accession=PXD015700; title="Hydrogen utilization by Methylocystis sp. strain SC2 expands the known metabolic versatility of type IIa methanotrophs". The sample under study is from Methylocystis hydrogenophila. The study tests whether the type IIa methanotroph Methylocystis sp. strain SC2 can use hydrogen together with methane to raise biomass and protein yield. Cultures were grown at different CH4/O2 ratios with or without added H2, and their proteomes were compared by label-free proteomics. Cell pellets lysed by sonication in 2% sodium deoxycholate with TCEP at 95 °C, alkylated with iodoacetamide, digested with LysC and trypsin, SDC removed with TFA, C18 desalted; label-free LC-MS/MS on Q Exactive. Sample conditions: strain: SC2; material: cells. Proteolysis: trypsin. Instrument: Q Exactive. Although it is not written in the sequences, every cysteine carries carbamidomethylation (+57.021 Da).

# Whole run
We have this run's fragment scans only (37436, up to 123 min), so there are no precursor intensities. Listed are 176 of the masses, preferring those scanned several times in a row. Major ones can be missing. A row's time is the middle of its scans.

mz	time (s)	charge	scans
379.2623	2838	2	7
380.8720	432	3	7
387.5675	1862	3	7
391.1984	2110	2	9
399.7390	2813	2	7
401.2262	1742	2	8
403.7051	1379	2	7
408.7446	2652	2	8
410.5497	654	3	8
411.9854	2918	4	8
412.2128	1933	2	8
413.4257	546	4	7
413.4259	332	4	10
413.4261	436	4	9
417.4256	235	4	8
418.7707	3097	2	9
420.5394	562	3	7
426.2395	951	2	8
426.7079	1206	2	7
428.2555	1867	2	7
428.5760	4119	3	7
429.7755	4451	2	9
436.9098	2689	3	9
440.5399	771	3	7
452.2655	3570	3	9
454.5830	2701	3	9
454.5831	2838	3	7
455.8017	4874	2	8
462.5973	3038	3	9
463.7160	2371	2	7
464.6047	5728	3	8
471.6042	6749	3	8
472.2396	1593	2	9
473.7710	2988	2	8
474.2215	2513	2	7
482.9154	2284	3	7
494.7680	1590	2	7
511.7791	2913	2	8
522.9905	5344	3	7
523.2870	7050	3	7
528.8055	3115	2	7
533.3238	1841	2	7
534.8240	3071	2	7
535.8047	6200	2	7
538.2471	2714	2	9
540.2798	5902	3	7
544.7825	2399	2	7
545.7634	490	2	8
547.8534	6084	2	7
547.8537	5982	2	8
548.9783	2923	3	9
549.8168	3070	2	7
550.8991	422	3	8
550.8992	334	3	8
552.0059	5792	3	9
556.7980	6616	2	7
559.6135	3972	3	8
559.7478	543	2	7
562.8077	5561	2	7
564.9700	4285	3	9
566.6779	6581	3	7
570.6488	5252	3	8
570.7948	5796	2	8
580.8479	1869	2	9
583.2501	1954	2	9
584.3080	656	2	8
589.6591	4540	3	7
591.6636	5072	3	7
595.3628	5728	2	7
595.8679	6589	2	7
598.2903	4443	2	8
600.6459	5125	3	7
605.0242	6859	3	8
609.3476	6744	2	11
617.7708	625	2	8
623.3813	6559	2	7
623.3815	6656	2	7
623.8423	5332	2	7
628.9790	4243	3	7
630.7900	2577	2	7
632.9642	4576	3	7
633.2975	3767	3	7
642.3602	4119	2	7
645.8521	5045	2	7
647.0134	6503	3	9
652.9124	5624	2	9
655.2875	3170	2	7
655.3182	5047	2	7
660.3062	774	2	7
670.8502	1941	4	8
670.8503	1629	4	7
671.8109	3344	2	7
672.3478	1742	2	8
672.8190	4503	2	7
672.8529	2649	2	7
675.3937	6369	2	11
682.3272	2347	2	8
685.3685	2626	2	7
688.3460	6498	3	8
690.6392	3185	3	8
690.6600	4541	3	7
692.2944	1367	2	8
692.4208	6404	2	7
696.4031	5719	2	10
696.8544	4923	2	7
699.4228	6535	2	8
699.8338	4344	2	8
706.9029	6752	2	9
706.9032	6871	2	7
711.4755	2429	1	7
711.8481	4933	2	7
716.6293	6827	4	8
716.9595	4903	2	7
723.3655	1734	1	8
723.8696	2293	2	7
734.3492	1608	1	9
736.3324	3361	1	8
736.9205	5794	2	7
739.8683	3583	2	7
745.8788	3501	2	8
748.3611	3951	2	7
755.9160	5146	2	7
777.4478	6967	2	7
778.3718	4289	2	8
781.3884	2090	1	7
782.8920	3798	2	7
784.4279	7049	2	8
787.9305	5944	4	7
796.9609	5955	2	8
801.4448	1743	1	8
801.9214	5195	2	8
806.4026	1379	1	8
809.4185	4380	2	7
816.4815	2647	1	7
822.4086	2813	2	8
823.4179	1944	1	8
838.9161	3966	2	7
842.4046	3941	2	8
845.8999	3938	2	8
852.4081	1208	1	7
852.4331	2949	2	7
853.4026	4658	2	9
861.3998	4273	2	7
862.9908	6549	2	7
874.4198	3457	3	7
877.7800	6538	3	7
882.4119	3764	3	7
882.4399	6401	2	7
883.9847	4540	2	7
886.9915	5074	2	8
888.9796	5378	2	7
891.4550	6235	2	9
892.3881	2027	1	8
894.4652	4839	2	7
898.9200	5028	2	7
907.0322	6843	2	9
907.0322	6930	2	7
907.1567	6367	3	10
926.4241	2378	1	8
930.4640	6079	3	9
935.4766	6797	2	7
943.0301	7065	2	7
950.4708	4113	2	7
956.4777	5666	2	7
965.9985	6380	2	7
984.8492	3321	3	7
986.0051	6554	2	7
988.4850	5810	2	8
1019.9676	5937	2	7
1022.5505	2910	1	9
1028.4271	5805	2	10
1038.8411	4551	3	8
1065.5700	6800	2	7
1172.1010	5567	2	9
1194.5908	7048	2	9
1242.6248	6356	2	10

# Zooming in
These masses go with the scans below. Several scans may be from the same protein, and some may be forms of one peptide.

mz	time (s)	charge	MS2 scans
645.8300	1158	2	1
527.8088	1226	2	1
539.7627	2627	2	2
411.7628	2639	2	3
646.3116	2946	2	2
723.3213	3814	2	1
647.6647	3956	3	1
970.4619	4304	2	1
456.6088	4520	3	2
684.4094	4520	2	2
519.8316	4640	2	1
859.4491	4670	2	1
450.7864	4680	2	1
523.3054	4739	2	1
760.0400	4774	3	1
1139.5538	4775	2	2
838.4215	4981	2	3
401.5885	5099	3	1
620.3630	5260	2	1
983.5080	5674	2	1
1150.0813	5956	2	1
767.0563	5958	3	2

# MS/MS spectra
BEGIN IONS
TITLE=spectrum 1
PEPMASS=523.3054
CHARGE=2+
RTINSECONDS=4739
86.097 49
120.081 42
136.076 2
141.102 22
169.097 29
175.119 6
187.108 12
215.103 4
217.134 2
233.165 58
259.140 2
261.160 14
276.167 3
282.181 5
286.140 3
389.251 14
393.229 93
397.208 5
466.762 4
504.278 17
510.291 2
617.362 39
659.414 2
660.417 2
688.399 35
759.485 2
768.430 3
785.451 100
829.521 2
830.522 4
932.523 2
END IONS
Fragment ions: y1 +R 175.119, y2 +T 276.167, y3 +I 389.251, y4 +D 504.278, y5 +L 617.362, y6 +A 688.399, y7 +P 785.451, y7++ 393.229, y8 +F 932.523, y8++ 466.762, b2 +IF 261.160, y2-NH3 259.140, y7-NH3 768.430, a2 233.165, int PA-CO 141.102, int PA 169.097, int PAL 282.181, int PALD 397.208, int PALDI 510.291, L/I immonium 86.097, F immonium 120.081
Proposed peptides:
1) IFPALDITR	0.99
Source protein: Transcription termination factor Rho (rho, A0A3G8M792, Methylocystis rosea)

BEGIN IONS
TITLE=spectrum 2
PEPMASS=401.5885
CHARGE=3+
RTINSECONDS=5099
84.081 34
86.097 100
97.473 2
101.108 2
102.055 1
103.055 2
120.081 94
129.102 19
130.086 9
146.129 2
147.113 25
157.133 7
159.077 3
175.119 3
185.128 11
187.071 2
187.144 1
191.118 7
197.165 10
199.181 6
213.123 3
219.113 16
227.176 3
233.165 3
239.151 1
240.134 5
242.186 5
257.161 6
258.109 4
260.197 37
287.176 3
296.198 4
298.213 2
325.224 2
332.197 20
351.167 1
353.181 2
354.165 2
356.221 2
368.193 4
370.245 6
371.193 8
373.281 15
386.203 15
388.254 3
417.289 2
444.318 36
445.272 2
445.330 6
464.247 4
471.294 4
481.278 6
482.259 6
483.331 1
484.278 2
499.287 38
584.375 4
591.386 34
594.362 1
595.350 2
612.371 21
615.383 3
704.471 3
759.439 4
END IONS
Fragment ions: y1 +K 147.113, y2 +L 260.197, y3 +I 373.281, y3++ 187.144, y4 +A 444.318, y5 +F 591.386, y5++ 296.198, y6 +L 704.471, b2 +KQ 257.161, b3 +E 386.203, b4 +L 499.287, b5 +L 612.371, b6 +F 759.439, y1-H2O 129.102, y1-NH3 130.086, y2-H2O 242.186, b2-H2O 239.151, b2-NH3 240.134, b2-H2O++ 120.081, b3-H2O 368.193, b4-H2O 481.278, b4-NH3 482.259, b5-H2O 594.362, b5-NH3 595.350, a1 101.108, a4 471.294, a5 584.375, int AI-CO 157.133, int AI 185.128, int FA-CO 191.118, int LL-CO 199.181, int FA 219.113, int LL 227.176, int QE 258.109, int AIL 298.213, int LFA 332.197, int QEL-H2O 353.181, int QEL 371.193, int QELL 484.278, K-NH3 immonium 84.081, L/I immonium 86.097, E immonium 102.055
Proposed peptides:
1) KQELLFAILK	0.99
Source protein: Transcription termination factor Rho (rho, A0A3G8M792, Methylocystis rosea)

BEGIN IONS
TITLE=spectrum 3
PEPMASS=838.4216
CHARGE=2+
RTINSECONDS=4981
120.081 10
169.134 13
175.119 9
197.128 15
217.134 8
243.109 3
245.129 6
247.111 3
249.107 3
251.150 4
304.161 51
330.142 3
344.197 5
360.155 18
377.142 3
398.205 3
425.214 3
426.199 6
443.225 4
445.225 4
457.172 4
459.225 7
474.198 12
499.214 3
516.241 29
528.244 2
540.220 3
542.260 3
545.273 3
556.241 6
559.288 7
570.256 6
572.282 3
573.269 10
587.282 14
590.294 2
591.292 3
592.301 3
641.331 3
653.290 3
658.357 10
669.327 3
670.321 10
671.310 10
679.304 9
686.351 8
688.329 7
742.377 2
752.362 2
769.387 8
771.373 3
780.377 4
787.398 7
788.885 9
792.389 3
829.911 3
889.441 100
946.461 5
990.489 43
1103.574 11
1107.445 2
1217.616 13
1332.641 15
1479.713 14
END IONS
Fragment ions: y1 +R 175.119, y2 +E 304.161, y4 +PD 516.241, y5 +Y 679.304, y6 +L 792.389, y7 +P 889.441, y7++ 445.225, y8 +T 990.489, y9 +L 1103.574, y10 +N 1217.616, y11 +D 1332.641, y12 +F 1479.713, y13++ +P 788.885, b2 +VP 197.128, b3 +F 344.197, b4 +D 459.225, b5 +N 573.269, b6 +L 686.351, b7 +T 787.398, y4-NH3 499.214, y13-NH3++ 780.377, b5-NH3 556.241, b6-NH3 669.327, b7-H2O 769.387, a2 169.134, a5 545.273, a6 658.357, p-NH3++ 829.911, int PF-CO 217.134, int PF 245.129, int PFD 360.155, int FDN 377.142, int PFDN 474.198, int PFDNL 587.282, int PFDNLT 688.329, F immonium 120.081
Proposed peptides:
1) VPFDNLTPLYPDER	0.99
Source protein: Transcription termination factor Rho (rho, A0A3G8M792, Methylocystis rosea)

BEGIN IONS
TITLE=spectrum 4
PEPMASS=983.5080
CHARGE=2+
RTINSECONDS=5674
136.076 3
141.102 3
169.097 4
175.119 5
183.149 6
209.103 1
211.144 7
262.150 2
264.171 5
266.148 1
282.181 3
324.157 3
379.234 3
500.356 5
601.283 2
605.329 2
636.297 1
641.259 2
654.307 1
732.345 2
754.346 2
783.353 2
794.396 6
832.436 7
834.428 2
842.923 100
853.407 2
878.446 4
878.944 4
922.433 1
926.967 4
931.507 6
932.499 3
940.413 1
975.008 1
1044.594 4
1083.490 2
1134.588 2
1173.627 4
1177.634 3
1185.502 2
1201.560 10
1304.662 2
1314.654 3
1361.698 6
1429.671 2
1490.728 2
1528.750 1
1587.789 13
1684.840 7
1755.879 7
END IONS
Fragment ions: y1 +R 175.119, y4 +VII 500.356, y7 +GCD 832.436, y8 +V 931.507, y9 +I 1044.594, y10 +E 1173.627, y11 +M 1304.662, y12 +G 1361.698, y13 +E 1490.728, y14 +P 1587.789, y14++ 794.396, y15 +P 1684.840, y15++ 842.923, y16 +A 1755.879, y16++ 878.446, y17++ +P 926.967, b2 +LP 211.144, b3 +A 282.181, b4 +P 379.234, b6 +PE 605.329, b9 +GME 922.433, b11 +IV 1134.588, b3-H2O 264.171, a2 183.149, int PA-CO 141.102, int PA 169.097, int PAP 266.148, int PPE 324.157, int PPEGME 641.259, y16++ 13C 878.944
Proposed peptides:
1) LPAPPEGMEIVGCDVIIR	0.99
Source protein: Ferric uptake regulation protein (fur, A0A3G8M5U0, Methylocystis rosea)

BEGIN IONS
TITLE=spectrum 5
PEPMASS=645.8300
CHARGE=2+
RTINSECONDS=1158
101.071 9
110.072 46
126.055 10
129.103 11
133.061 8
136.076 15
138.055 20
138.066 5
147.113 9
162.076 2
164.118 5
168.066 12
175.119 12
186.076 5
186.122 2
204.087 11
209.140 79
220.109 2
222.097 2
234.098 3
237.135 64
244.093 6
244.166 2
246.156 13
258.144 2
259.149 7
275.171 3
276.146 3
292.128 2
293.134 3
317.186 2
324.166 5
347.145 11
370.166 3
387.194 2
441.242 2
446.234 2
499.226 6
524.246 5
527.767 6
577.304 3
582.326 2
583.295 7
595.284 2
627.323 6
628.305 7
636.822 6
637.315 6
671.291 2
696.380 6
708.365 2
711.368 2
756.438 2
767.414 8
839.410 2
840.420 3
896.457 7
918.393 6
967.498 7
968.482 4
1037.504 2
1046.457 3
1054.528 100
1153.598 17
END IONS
Fragment ions: y1 +R 175.119, y2 +A 246.156, y4 +AE 446.234, y5 +H 583.295, y6 +L 696.380, y7 +A 767.414, y8 +E 896.457, y9 +A 967.498, y10 +S 1054.528, y10++ 527.767, y11 +V 1153.598, y11++ 577.304, b2 +HV 237.135, b3 +S 324.166, b5 +AE 524.246, b6 +A 595.284, b7 +L 708.365, y10-NH3 1037.504, a2 209.140, p-H2O++ 636.822, p-NH3++ 637.315, int VSA 258.144, H immonium 110.072
Proposed peptides:
1) HVSAEALHAEAR	0.99
Source protein: Ferric uptake regulation protein (fur, A0A3G8M5U0, Methylocystis rosea)

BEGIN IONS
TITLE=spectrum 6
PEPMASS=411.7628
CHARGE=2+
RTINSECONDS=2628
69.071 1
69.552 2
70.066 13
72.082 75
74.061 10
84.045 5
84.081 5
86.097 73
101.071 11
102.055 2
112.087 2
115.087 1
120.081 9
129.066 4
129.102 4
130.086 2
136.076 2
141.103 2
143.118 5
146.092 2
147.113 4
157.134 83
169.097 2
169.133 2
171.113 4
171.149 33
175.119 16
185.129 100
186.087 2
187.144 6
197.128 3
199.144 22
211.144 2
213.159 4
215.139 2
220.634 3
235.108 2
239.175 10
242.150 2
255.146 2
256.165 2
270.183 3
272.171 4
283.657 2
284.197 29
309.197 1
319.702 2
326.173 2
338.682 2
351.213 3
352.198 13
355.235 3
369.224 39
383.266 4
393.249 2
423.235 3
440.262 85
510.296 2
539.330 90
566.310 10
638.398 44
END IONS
Fragment ions: y1 +R 175.119, y2 +P 272.171, y3 +P 369.224, y4 +A 440.262, y4++ 220.634, y5 +V 539.330, y6 +V 638.398, y6++ 319.702, b2 +AL 185.129, b3 +V 284.197, b4 +V 383.266, y2-NH3 255.146, y3-H2O 351.213, y3-NH3 352.198, y4-NH3 423.235, a2 157.134, int AP-CO 141.103, int VA-CO 143.118, int AP 169.097, int VA 171.113, int VV-CO 171.149, int VV 199.144, int LV 213.159, int VVA 270.183, P immonium 70.066, V immonium 72.082, L/I immonium 86.097, R-NH3 immonium 112.087
Proposed peptides:
1) ALVVAPPR	0.99
Source protein: Transcription termination factor Rho (rho, A0A3G8M792, Methylocystis rosea)

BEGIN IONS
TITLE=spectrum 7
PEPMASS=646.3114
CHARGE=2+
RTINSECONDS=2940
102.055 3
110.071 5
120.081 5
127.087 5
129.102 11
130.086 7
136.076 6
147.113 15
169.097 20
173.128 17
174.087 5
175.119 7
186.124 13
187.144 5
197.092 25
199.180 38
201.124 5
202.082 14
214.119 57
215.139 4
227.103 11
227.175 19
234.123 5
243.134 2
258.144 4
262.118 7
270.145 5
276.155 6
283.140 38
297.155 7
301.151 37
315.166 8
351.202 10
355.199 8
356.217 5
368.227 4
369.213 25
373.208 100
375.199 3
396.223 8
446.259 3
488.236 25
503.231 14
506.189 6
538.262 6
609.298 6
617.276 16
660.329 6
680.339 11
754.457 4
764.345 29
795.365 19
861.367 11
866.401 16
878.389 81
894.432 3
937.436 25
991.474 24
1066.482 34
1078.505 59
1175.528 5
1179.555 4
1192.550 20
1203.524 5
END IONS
Fragment ions: y1 +K 147.113, y2 +E 276.155, y3 +P 373.208, y4 +D 488.236, y5 +E 617.276, y6 +F 764.345, y7 +N 878.389, y8 +I 991.474, y9 +S 1078.505, y10 +N 1192.550, b2 +VN 214.119, b3 +S 301.151, y1-H2O 129.102, y1-NH3 130.086, y2-H2O 258.144, y3-H2O 355.199, y7-NH3 861.367, y10-NH3 1175.528, b2-NH3 197.092, b3-H2O 283.140, b4-H2O 396.223, a2 186.124, int SI-CO 173.128, int NS-CO 174.087, int SI 201.124, int NS 202.082, int PE 227.103, int NF-CO 234.123, int NF 262.118, int NSI-H2O 297.155, int NSI 315.166, int NFED 506.189, E immonium 102.055, F immonium 120.081
Proposed peptides:
1) VNSINFEDPEK	0.99
Source protein: Transcription termination factor Rho (rho, A0A3G8M792, Methylocystis rosea)
Looks chimeric with: LLEAADAAYAER/2 at m/z 646.83, with y1 175.119, b2 227.175, b3 356.217, y3 375.199, y4 538.262, y5 609.298, y6 680.339, y7 795.365, y8 866.401, y9 937.436, y10 1066.482

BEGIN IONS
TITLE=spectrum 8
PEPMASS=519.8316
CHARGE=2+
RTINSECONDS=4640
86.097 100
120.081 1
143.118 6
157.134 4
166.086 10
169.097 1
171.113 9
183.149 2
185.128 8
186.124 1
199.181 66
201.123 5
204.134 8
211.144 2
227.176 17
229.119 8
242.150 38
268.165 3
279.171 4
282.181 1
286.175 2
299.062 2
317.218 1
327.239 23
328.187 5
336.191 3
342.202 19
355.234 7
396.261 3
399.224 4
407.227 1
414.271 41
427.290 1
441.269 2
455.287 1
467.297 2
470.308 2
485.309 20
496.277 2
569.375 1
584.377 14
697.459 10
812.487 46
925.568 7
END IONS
Fragment ions: y2 +GK 204.134, y3 +I 317.218, y4 +P 414.271, y5 +A 485.309, y6 +V 584.377, y7 +L 697.459, y8 +D 812.487, y9 +I 925.568, b2 +LI 227.176, b3 +D 342.202, b4 +L 455.287, y2-H2O 186.124, y4-H2O 396.261, a2 199.181, a4 427.290, int VA-CO 143.118, int AP 169.097, int VA 171.113, int PI-CO 183.149, int ID-CO 201.123, int PI 211.144, int ID 229.119, int VAP 268.165, int API 282.181, int DLV 328.187, int DLVA 399.224, int IDLV 441.269, L/I immonium 86.097
Proposed peptides:
1) LIDLVAPIGK	0.50
2) IIDLVAPIGK	0.50
Source protein: Transcription termination factor Rho (rho, A0A3G8M792, Methylocystis rosea)

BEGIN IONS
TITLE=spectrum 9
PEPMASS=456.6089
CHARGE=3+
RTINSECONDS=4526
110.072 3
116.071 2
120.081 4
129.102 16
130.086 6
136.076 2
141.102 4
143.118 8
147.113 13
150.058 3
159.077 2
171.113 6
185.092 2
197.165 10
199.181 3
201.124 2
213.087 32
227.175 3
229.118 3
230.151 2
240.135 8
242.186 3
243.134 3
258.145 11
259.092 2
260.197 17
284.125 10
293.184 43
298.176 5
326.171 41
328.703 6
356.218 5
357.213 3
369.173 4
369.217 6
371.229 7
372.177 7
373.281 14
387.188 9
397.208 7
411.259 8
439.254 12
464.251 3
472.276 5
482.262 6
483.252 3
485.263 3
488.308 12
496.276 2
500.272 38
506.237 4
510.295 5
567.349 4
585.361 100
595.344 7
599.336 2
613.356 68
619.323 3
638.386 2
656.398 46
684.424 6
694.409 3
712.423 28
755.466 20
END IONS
Fragment ions: y1 +K 147.113, y2 +L 260.197, y3 +I 373.281, y4 +D 488.308, y5 +P 585.361, y5++ 293.184, y6 +A 656.398, y6++ 328.703, y7 +V 755.466, b2 +KE 258.145, b3 +E 387.188, b4 +L 500.272, b5 +L 613.356, b6 +V 712.423, y1-H2O 129.102, y1-NH3 130.086, y2-H2O 242.186, y5-H2O 567.349, y6-H2O 638.386, b2-H2O 240.135, b3-H2O 369.173, b3-H2O++ 185.092, b4-H2O 482.262, b5-H2O 595.344, b5-H2O++ 298.176, b6-H2O 694.409, a2 230.151, a4 472.276, int VA-CO 143.118, int VA 171.113, int LL-CO 199.181, int DI-CO 201.124, int PD 213.087, int LL 227.175, int DI 229.118, int EL 243.134, int EE 259.092, int APD 284.125, int PDI 326.171, int ELL 356.218, int EEL 372.177, int APDI 397.208, int PDIL 439.254, int EELL 485.263
Proposed peptides:
1) KEELLVAPDILK	0.99
Source protein: Transcription termination factor Rho (rho, A0A3G8M792, Methylocystis rosea)

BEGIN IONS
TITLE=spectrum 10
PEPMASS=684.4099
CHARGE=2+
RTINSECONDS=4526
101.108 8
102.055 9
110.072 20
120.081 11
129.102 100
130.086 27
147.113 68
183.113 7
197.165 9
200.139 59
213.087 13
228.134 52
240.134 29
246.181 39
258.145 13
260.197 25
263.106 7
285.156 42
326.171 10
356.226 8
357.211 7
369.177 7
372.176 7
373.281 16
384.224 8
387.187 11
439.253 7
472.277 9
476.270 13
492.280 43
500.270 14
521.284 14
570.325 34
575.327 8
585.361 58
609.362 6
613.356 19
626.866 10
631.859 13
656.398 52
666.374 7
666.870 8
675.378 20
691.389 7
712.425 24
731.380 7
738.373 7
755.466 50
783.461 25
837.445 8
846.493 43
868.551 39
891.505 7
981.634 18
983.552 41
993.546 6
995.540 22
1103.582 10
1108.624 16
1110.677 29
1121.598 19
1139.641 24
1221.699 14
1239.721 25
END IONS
The same neutral mass as scan 9, at another charge and at about the same time. Shared peaks include scan 9's b5, b6, y1, y2, y3, y5, y6 and y7.
Fragment ions: y1 +K 147.113, y2 +L 260.197, y3 +I 373.281, y5 +PD 585.361, y6 +A 656.398, y7 +V 755.466, y8 +L 868.551, y9 +L 981.634, y10 +E 1110.677, y11 +E 1239.721, b2 +KE 258.145, b3 +E 387.187, b4 +L 500.270, b5 +L 613.356, b6 +V 712.425, b7 +A 783.461, b9 +PD 995.540, b10 +I 1108.624, b11 +L 1221.699, y1-H2O 129.102, y1-NH3 130.086, b2-H2O 240.134, b3-H2O 369.177, a1 101.108, a4 472.277, int PD 213.087, int PDI 326.171, int EEL 372.176, int PDIL 439.253, E immonium 102.055
Proposed peptides:
1) KEELLVAPDILK	0.99
Source protein: Transcription termination factor Rho (rho, A0A3G8M792, Methylocystis rosea)

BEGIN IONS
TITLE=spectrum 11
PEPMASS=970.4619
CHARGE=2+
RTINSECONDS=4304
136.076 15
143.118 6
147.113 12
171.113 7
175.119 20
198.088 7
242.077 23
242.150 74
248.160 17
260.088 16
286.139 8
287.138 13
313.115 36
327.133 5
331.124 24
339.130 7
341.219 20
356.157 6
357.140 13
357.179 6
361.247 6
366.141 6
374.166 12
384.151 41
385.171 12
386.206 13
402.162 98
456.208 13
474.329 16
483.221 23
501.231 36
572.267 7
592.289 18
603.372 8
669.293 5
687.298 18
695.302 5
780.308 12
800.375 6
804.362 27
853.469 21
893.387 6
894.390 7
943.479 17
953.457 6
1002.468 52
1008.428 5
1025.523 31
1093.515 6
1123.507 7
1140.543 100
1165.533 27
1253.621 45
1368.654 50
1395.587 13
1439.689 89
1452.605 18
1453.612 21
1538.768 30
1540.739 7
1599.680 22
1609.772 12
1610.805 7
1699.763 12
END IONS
Fragment ions: y1 +K 147.113, y2 +T 248.160, y3 +I 361.247, y4 +L 474.329, y5 +E 603.372, y7 +SY 853.469, y9 +GD 1025.523, y10 +D 1140.543, y11 +I 1253.621, y12 +D 1368.654, y13 +A 1439.689, y14 +V 1538.768, b3 +DGS 260.088, b4 +A 331.124, b5 +A 402.162, b6 +V 501.231, b7 +A 572.267, b8 +D 687.298, b9 +I 800.375, y10-NH3 1123.507, b3-H2O 242.077, b4-H2O 313.115, b5-H2O 384.151, b6-H2O 483.221, b8-H2O 669.293, a5 374.166, int AV-CO 143.118, int AV 171.113, int VAD 286.139, int GSAA 287.138, int AVAD 357.179, Y immonium 136.076
Proposed peptides:
1) DGSAAVADIDGDSYELITK	0.99
Source protein: Invasion associated locus B family protein (F7D13_16265, A0ABX6EM74, Methylocystis rosea)
Looks chimeric with: LQVFGDDYPTPDGTCVR/2 at m/z 970.45, with y1 175.119, b2 242.150, b3 341.219, y5 592.289, y7 804.362, y9 1002.468, y10 1165.533, y12 1395.587, y13 1452.605, y14 1599.680

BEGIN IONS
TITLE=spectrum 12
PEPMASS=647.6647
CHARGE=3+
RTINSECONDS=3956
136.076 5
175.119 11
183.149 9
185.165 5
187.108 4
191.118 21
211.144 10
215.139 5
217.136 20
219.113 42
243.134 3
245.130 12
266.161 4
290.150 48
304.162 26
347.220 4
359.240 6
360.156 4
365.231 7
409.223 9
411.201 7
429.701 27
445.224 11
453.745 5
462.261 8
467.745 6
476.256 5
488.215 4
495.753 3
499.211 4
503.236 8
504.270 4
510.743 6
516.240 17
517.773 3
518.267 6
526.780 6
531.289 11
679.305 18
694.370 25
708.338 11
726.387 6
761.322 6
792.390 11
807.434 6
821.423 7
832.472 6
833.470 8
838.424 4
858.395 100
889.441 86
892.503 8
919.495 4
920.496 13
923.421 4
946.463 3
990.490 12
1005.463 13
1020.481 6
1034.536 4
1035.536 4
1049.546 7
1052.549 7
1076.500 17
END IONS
Relative to scan 3, the neutral mass is about 265.14 Da heavier. The peaks in common include that scan's y1, y2, y4, y5, y6, y7, y7++ and y8. Moved by the same mass: that scan's b5 to 838.424 (b7 here), b7 to 1052.549 (b9 here).
Fragment ions: y1 +R 175.119, y2 +E 304.162, y4 +PD 516.240, y5 +Y 679.305, y6 +L 792.390, y7 +P 889.441, y7++ 445.224, y8 +T 990.490, y8++ 495.753, b2 +HK 266.161, b3 +V 365.231, b7 838.424, b8++ +L 476.256, b9 +T 1052.549, b9++ 526.780, y4-NH3 499.211, b3-H2O 347.220, b7-NH3++ 411.201, b8-NH3++ 467.745, b9-H2O 1034.536, b9-H2O++ 517.773, b9-NH3++ 518.267, int PFD 360.156, Y immonium 136.076, b9-H2O 13C 1035.536
Proposed peptides:
1) HKVPFDNLTPLYPDER	0.99
Source protein: Transcription termination factor Rho (rho, A0A3G8M792, Methylocystis rosea)

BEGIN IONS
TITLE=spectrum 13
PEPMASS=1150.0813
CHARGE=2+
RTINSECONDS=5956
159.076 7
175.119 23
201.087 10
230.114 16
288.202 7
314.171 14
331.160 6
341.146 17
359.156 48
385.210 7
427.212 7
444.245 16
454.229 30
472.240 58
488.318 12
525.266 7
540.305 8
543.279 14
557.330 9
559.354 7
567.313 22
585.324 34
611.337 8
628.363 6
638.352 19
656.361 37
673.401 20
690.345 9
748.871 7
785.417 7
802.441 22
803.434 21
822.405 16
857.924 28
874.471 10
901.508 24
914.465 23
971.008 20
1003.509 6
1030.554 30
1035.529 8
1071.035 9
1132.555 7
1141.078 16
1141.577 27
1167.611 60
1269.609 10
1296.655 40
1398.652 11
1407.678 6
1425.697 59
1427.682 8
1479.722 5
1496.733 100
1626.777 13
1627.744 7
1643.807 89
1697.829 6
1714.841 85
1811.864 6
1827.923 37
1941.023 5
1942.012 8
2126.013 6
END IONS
Fragment ions: y1 +R 175.119, y2 +L 288.202, y4 +SL 488.318, y5 +A 559.354, y6 +N 673.401, y7 +E 802.441, y8 +V 901.508, y9 +E 1030.554, y10 +H 1167.611, y11 +E 1296.655, y12 +E 1425.697, y13 +A 1496.733, y13++ 748.871, y14 +F 1643.807, y14++ 822.405, y15 +A 1714.841, y15++ 857.924, y16 +L 1827.923, y16++ 914.465, y17 +L 1941.023, y17++ 971.008, y18++ +E 1035.529, b2 +SA 159.076, b3 +A 230.114, b4 +E 359.156, b5 +L 472.240, b6 +L 585.324, b7 +A 656.361, b8 +F 803.434, b9 +A 874.471, b10 +E 1003.509, b11 +E 1132.555, b12 +H 1269.609, b13 +E 1398.652, b15 +VE 1626.777, y12-H2O 1407.678, b4-H2O 341.146, b5-H2O 454.229, b6-H2O 567.313, b7-H2O 638.352, b8-H2O 785.417, b14-H2O 1479.722, a4 331.160, a5 444.245, a6 557.330, a7 628.363, p-H2O++ 1141.078, p-NH3++ 1141.577, int AE 201.087, int AEL 314.171, int AAEL 385.210, y17 13C 1942.012
Proposed peptides:
1) SAAELLAFAEEHEVENASLLR	0.99
Source protein: Transcription termination factor Rho (rho, A0A3G8M792, Methylocystis rosea)

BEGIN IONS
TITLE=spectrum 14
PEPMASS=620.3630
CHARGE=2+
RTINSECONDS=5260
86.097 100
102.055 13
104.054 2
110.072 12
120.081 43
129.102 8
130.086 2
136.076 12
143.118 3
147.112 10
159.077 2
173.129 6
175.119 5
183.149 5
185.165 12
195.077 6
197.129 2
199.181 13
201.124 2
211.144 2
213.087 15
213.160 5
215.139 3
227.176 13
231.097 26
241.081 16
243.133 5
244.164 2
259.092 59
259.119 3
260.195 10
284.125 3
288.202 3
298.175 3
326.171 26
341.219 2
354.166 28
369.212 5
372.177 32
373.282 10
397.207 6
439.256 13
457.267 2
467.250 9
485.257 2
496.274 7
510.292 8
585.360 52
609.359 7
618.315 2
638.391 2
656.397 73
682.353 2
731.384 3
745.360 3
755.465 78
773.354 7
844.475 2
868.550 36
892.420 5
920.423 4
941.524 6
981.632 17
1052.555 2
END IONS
Compared with scan 9, this peptide measures about 128.09 Da lighter. Recurring here: scan 9's y1, y2, y3, y5, y6 and y7. Moved by the same mass: that scan's b3 to 259.092 (b2 here), b4 to 372.177 (b3 here), b5 to 485.257 (b4 here).
Fragment ions: y1 +K 147.112, y2 +L 260.195, y3 +I 373.282, y5 +PD 585.360, y6 +A 656.397, y7 +V 755.465, y8 +L 868.550, y9 +L 981.632, b2 +EE 259.092, b3 +L 372.177, b4 +L 485.257, y1-H2O 129.102, y1-NH3 130.086, y6-H2O 638.391, b2-H2O 241.081, b3-H2O 354.166, b4-H2O 467.250, a1 102.055, a2 231.097, a4 457.267, int LV-CO 185.165, int LL-CO 199.181, int PD 213.087, int LV 213.160, int EL-CO 215.139, int LL 227.176, int EL 243.133, int APD 284.125, int PDI 326.171, int APDI 397.207, int PDIL 439.256, L/I immonium 86.097
Proposed peptides:
1) EELLVAPDILK	0.99
Source protein: Transcription termination factor Rho (rho, A0A3G8M792, Methylocystis rosea)

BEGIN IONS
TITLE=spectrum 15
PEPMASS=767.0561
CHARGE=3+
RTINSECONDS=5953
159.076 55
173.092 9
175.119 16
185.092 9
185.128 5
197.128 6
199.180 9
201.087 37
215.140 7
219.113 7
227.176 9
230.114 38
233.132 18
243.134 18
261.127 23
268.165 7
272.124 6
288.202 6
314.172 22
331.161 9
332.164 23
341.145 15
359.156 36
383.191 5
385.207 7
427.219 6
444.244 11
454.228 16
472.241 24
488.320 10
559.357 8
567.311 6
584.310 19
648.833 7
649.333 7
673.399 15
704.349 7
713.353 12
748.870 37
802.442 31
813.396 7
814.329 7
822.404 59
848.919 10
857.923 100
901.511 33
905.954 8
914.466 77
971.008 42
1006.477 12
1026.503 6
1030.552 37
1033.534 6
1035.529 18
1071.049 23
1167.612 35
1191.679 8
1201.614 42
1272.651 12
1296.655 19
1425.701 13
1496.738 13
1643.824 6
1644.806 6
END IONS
The same neutral mass as scan 13, in a different charge state and at about the same time. Shared peaks include scan 13's y12, y13, y13++, y14++, y15++, y16++, y17++ and y18++.
Fragment ions: y1 +R 175.119, y2 +L 288.202, y4 +SL 488.320, y5 +A 559.357, y6 +N 673.399, y7 +E 802.442, y8 +V 901.511, y9 +E 1030.552, y10 +H 1167.612, y10++ 584.310, y11 +E 1296.655, y11++ 648.833, y12 +E 1425.701, y12++ 713.353, y13 +A 1496.738, y13++ 748.870, y14++ +F 822.404, y15++ +A 857.923, y16++ +L 914.466, y17++ +L 971.008, y18++ +E 1035.529, y19++ +A 1071.049, b2 +SA 159.076, b3 +A 230.114, b4 +E 359.156, b5 +L 472.241, b19++ 1006.477, y12-H2O++ 704.349, y14-H2O++ 813.396, y15-H2O++ 848.919, y16-NH3++ 905.954, b4-H2O 341.145, b5-H2O 454.228, b6-H2O 567.311, a4 331.161, a5 444.244, int AE-CO 173.092, int LA 185.128, int LL-CO 199.180, int AE 201.087, int EL-CO 215.140, int AF 219.113, int LL 227.176, int EL 243.134, int AAE 272.124, int AEL 314.172, int AAEL 385.207, y11++ 13C 649.333
Proposed peptides:
1) SAAELLAFAEEHEVENASLLR	0.99
Source protein: Transcription termination factor Rho (rho, A0A3G8M792, Methylocystis rosea)

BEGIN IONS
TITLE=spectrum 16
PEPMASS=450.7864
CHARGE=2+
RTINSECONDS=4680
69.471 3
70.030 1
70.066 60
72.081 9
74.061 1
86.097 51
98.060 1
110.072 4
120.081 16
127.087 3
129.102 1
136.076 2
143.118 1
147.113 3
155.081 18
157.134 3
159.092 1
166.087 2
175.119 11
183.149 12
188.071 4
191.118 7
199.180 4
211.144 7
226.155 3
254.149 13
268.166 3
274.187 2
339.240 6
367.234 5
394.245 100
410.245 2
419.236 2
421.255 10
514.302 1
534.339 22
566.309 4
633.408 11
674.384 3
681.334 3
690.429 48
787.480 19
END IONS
Fragment ions: y1 +R 175.119, y2 +V 274.187, y3 +F 421.255, y4 +L 534.339, y5 +V 633.408, y6 +G 690.429, y7 +P 787.480, y7++ 394.245, b2 +LP 211.144, b3 +G 268.166, b4 +V 367.234, a2 183.149, a4 339.240, int PG-CO 127.087, int PG 155.081, int PGV 254.149, int PGVLF 514.302, P immonium 70.066, V immonium 72.081, L/I immonium 86.097, F immonium 120.081
Proposed peptides:
1) LPGVLFVR	0.99
Source protein: Cation-transporting P-type ATPase (EHO51_12475, A0A3G8M9E1, Methylocystis rosea)

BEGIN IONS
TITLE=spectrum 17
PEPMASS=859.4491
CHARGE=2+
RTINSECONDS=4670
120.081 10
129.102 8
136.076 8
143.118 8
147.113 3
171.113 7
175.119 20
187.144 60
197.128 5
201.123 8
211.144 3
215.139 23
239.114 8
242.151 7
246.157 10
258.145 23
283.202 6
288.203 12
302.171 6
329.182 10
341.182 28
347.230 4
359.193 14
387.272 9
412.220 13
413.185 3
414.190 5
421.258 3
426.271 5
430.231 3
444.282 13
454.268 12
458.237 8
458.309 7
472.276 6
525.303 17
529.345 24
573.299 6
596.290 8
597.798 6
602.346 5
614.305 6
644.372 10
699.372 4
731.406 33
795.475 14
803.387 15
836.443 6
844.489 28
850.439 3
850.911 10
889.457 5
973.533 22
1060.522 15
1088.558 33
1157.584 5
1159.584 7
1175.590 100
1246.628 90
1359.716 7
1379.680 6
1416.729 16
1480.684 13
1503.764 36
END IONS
Fragment ions: y1 +R 175.119, y11 1175.590, y12 +A 1246.628, y13 +L 1359.716, y14 +G 1416.729, y15 +S 1503.764, b2 +TI 215.139, b3 +S 302.171, b4 +G 359.193, b5 +L 472.276, y7-H2O 699.372, y11-H2O 1157.584, b2-H2O 197.128, b4-H2O 341.182, b5-H2O 454.268, b6-H2O 525.303, a2 187.144, a5 444.282, int GL-CO 143.118, int GL 171.113, int IS 201.123, int GLA 242.151, int ISG 258.145, int SGLA 329.182
Proposed peptides:
1) TISGLASEELSDAAVVR	0.90
Source protein: Cation-transporting P-type ATPase (EHO51_12475, A0A3G8M9E1, Methylocystis rosea)

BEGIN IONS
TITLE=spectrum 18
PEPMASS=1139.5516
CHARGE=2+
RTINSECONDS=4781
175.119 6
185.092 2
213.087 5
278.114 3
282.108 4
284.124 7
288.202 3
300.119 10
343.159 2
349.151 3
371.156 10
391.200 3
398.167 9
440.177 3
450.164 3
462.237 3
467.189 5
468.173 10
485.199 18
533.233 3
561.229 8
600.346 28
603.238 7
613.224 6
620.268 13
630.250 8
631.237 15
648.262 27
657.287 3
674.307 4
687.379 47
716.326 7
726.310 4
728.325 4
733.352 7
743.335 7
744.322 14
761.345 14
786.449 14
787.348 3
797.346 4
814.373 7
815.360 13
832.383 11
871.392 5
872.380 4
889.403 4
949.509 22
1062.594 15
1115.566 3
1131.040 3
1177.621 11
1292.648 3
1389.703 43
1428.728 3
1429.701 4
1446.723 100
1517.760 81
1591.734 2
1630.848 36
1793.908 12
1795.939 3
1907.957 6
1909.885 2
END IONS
Fragment ions: y1 +R 175.119, y2 +I 288.202, y5 +PSQ 600.346, y6 +S 687.379, y7 +V 786.449, y8 +Y 949.509, y9 +I 1062.594, y10 +D 1177.621, y11 +D 1292.648, y12 +P 1389.703, y13 +G 1446.723, y14 +A 1517.760, y15 +L 1630.848, y16 +Y 1793.908, y17 +N 1907.957, b2 +SP 185.092, b3 +D 300.119, b4 +A 371.156, b5 +N 485.199, b6 +Y 648.262, b7 +L 761.345, b8 +A 832.383, b9 +G 889.403, b15 1591.734, y13-NH3 1429.701, b3-H2O 282.108, b5-H2O 467.189, b5-NH3 468.173, b6-H2O 630.250, b6-NH3 631.237, b7-H2O 743.335, b7-NH3 744.322, b8-H2O 814.373, b8-NH3 815.360, b9-H2O 871.392, b9-NH3 872.380, a4 343.159, a6 620.268, a7 733.352, p-NH3++ 1131.040, int PD 213.087, int NY 278.114, int PDA 284.124, int ANY 349.151, int NYL 391.200, int PDAN 398.167, int ANYL 462.237, int PDANY 561.229
Proposed peptides:
1) SPDANYLAGPDDIYVSPSQIR	0.99
Source protein: Transcription termination factor Rho (rho, A0A3G8M792, Methylocystis rosea)

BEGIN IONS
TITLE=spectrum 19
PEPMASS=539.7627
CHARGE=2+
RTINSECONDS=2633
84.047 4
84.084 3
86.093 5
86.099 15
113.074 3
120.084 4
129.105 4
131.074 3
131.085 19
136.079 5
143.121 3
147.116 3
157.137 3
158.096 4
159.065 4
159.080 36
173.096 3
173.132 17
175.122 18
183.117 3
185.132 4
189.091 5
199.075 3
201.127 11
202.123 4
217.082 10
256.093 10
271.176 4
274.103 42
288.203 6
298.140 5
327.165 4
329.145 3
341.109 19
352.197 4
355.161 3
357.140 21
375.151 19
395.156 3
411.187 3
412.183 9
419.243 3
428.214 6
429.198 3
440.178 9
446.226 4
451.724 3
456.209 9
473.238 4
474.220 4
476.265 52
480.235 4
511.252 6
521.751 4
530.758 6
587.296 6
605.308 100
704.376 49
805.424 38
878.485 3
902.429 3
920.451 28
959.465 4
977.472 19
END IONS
Fragment ions: y2 +IR 288.203, y3 +M 419.243, y4 +G 476.265, y5 +E 605.308, y6 +V 704.376, y7 +T 805.424, y8 +D 920.451, y9 +G 977.472, b3 +TGD 274.103, b4 +T 375.151, b5 +V 474.220, y2-NH3 271.176, y5-H2O 587.296, y8-H2O++ 451.724, y9-H2O 959.465, y9-H2O++ 480.235, b3-H2O 256.093, b4-H2O 357.140, b5-H2O 456.209, a5 446.226, p-H2O++ 530.758, int DT 217.082
Proposed peptides:
1) TGDTVEGMIR	0.99
Source protein: Transcription termination factor Rho (rho, A0A3G8M792, Methylocystis rosea)

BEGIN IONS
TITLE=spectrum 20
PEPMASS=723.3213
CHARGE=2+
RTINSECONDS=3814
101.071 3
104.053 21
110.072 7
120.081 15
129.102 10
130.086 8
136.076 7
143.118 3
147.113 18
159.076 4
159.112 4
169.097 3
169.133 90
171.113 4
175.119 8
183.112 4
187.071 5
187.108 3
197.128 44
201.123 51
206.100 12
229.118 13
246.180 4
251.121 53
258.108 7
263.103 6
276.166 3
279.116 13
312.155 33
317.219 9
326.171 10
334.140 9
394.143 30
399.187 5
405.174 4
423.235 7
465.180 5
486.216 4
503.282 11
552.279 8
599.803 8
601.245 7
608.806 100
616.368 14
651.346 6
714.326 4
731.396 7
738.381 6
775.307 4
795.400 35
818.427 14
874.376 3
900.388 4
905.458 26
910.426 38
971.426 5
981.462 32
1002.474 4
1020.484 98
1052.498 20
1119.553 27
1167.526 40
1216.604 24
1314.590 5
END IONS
Fragment ions: y1 +R 175.119, y2 +T 276.166, y3 +F 423.235, y4 +E 552.279, y5 +V 651.346, y6 +S 738.381, y7 +G 795.400, y8 +D 910.426, y9 +A 981.462, y10 +A 1052.498, y11 +D 1167.526, y12 +F 1314.590, b2 +MF 279.116, b3 +D 394.143, b4 +A 465.180, a2 251.121, int DAA 258.108, int FDA 334.140, int FDAA 405.174, M immonium 104.053, F immonium 120.081
Proposed peptides:
1) MFDAADGSVEFTR	0.99
Source protein: Ferric uptake regulation protein (fur, A0A3G8M5U0, Methylocystis rosea)
Looks chimeric with: DLPVDSSDLGEAVK/2 at m/z 722.86, with y1 147.113, b2 229.118, y2 246.180, y3 317.219, b3 326.171, y5 503.282, y6 616.368, b7 714.326, y7 731.396, y8 818.427, y9 905.458, y10 1020.484, y11 1119.553, y12 1216.604

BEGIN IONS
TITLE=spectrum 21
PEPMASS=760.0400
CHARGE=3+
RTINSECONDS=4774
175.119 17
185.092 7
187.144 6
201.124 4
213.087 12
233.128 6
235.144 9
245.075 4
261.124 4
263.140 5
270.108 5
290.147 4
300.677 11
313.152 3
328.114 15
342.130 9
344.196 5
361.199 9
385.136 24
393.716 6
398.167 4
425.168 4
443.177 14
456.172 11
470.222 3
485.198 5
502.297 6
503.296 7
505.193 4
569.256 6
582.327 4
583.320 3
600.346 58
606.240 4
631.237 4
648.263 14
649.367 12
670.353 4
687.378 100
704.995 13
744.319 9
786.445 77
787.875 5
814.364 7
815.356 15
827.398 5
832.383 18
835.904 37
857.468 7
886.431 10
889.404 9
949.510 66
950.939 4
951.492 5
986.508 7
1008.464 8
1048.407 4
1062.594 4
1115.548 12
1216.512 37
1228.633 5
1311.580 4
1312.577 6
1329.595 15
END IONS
Same neutral mass as scan 18, at another charge and at about the same time. Recurring here: that scan's b8, b9, y1, y5, y6, y7, y8 and y9.
Fragment ions: y1 +R 175.119, y4 +SQI 503.296, y5 +P 600.346, y5++ 300.677, y6 +S 687.378, y6++ 344.196, y7 +V 786.445, y8 +Y 949.510, y9 +I 1062.594, b2 +SP 185.092, b5 +DAN 485.198, b6 +Y 648.263, b8 +LA 832.383, b9 +G 889.404, b12 +PDD 1216.512, b13 +I 1329.595, y5-NH3 583.320, y6-NH3 670.353, b6-NH3 631.237, b7-NH3 744.319, b8-NH3 815.356, b13-H2O 1311.580, b13-NH3 1312.577, int PD 213.087, int YV-CO 235.144, int YV 263.140, int GPD 270.108, int PSQ 313.152, int PDD 328.114, int GPDD 385.136, int PDAN 398.167
Proposed peptides:
1) SPDANYLAGPDDIYVSPSQIR	0.99
Source protein: Transcription termination factor Rho (rho, A0A3G8M792, Methylocystis rosea)

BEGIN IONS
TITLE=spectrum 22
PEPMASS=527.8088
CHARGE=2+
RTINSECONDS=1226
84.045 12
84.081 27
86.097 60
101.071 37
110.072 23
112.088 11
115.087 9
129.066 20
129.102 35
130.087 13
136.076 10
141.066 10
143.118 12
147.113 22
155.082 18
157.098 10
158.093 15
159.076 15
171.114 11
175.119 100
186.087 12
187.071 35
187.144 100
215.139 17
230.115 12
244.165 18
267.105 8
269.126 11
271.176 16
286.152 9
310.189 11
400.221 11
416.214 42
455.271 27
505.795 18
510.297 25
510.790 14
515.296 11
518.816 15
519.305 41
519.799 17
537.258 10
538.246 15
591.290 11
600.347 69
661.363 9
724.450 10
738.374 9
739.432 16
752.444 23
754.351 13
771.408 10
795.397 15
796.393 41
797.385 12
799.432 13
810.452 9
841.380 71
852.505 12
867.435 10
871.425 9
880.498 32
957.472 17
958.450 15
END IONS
Fragment ions: y1 +R 175.119, y5 600.347, b2 +GA 129.066, b3 +G 186.087, b5 +LR 455.271, b8 +PTV 752.444, b9 +Q 880.498, y2-NH3 286.152, y6-NH3 739.432, y7-NH3 852.505, a2 101.071, a3 158.093, a8 724.450, p-NH3++ 519.305, Q-NH3 immonium 84.045, L/I immonium 86.097, R-NH3 immonium 112.088
Proposed peptides:
1) GAGLRPTVQR	0.98
Source protein: Ferric uptake regulation protein (fur, A0A3G8M5U0, Methylocystis rosea)

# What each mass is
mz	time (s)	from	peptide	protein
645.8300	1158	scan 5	HVSAEALHAEAR	fur
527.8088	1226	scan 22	GAGLRPTVQR	fur
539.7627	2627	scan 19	TGDTVEGMIR	rho
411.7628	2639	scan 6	ALVVAPPR	rho
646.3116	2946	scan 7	VNSINFEDPEK	rho
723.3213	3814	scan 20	MFDAADGSVEFTR	fur
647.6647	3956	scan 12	HKVPFDNLTPLYPDER	rho
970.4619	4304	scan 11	DGSAAVADIDGDSYELITK	Invasion associated locus B family protein (A0ABX6EM74)
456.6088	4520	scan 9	KEELLVAPDILK	rho
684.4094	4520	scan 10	KEELLVAPDILK	rho
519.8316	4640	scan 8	LIDLVAPIGK (I or L uncertain)	rho
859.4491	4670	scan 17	TISGLASEELSDAAVVR	Cation-transporting P-type ATPase (A0A3G8M9E1)
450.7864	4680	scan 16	LPGVLFVR	Cation-transporting P-type ATPase (A0A3G8M9E1)
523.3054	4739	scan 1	IFPALDITR	rho
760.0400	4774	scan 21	SPDANYLAGPDDIYVSPSQIR	rho
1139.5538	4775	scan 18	SPDANYLAGPDDIYVSPSQIR	rho
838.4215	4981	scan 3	VPFDNLTPLYPDER	rho
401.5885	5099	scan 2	KQELLFAILK	rho
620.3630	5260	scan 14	EELLVAPDILK	rho
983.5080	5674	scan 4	LPAPPEGMEIVGCDVIIR	fur
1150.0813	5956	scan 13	SAAELLAFAEEHEVENASLLR	rho
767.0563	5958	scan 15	SAAELLAFAEEHEVENASLLR	rho

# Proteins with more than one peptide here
- Scans 1, 2, 3, 6, 7, 8, 9, 10, 12, 13, 14, 15, 18, 19 and 21: 12 peptides of Transcription termination factor Rho (rho, A0A3G8M792, Methylocystis rosea). These scans cover residues 13-43, 70-90, 96-105, 119-129, 132-147, 164-173, 177-184, 357-365 and 370-381 of its 421 residues.
- Scans 4, 5, 20 and 22: 4 peptides of Ferric uptake regulation protein (fur, A0A3G8M5U0, Methylocystis rosea). These scans cover residues 36-45, 59-70 and 124-154 of its 160 residues.
- Scans 16 and 17: 2 peptides of Cation-transporting P-type ATPase (EHO51_12475, A0A3G8M9E1, Methylocystis rosea). These scans cover residues 63-70 and 220-236 of its 1009 residues.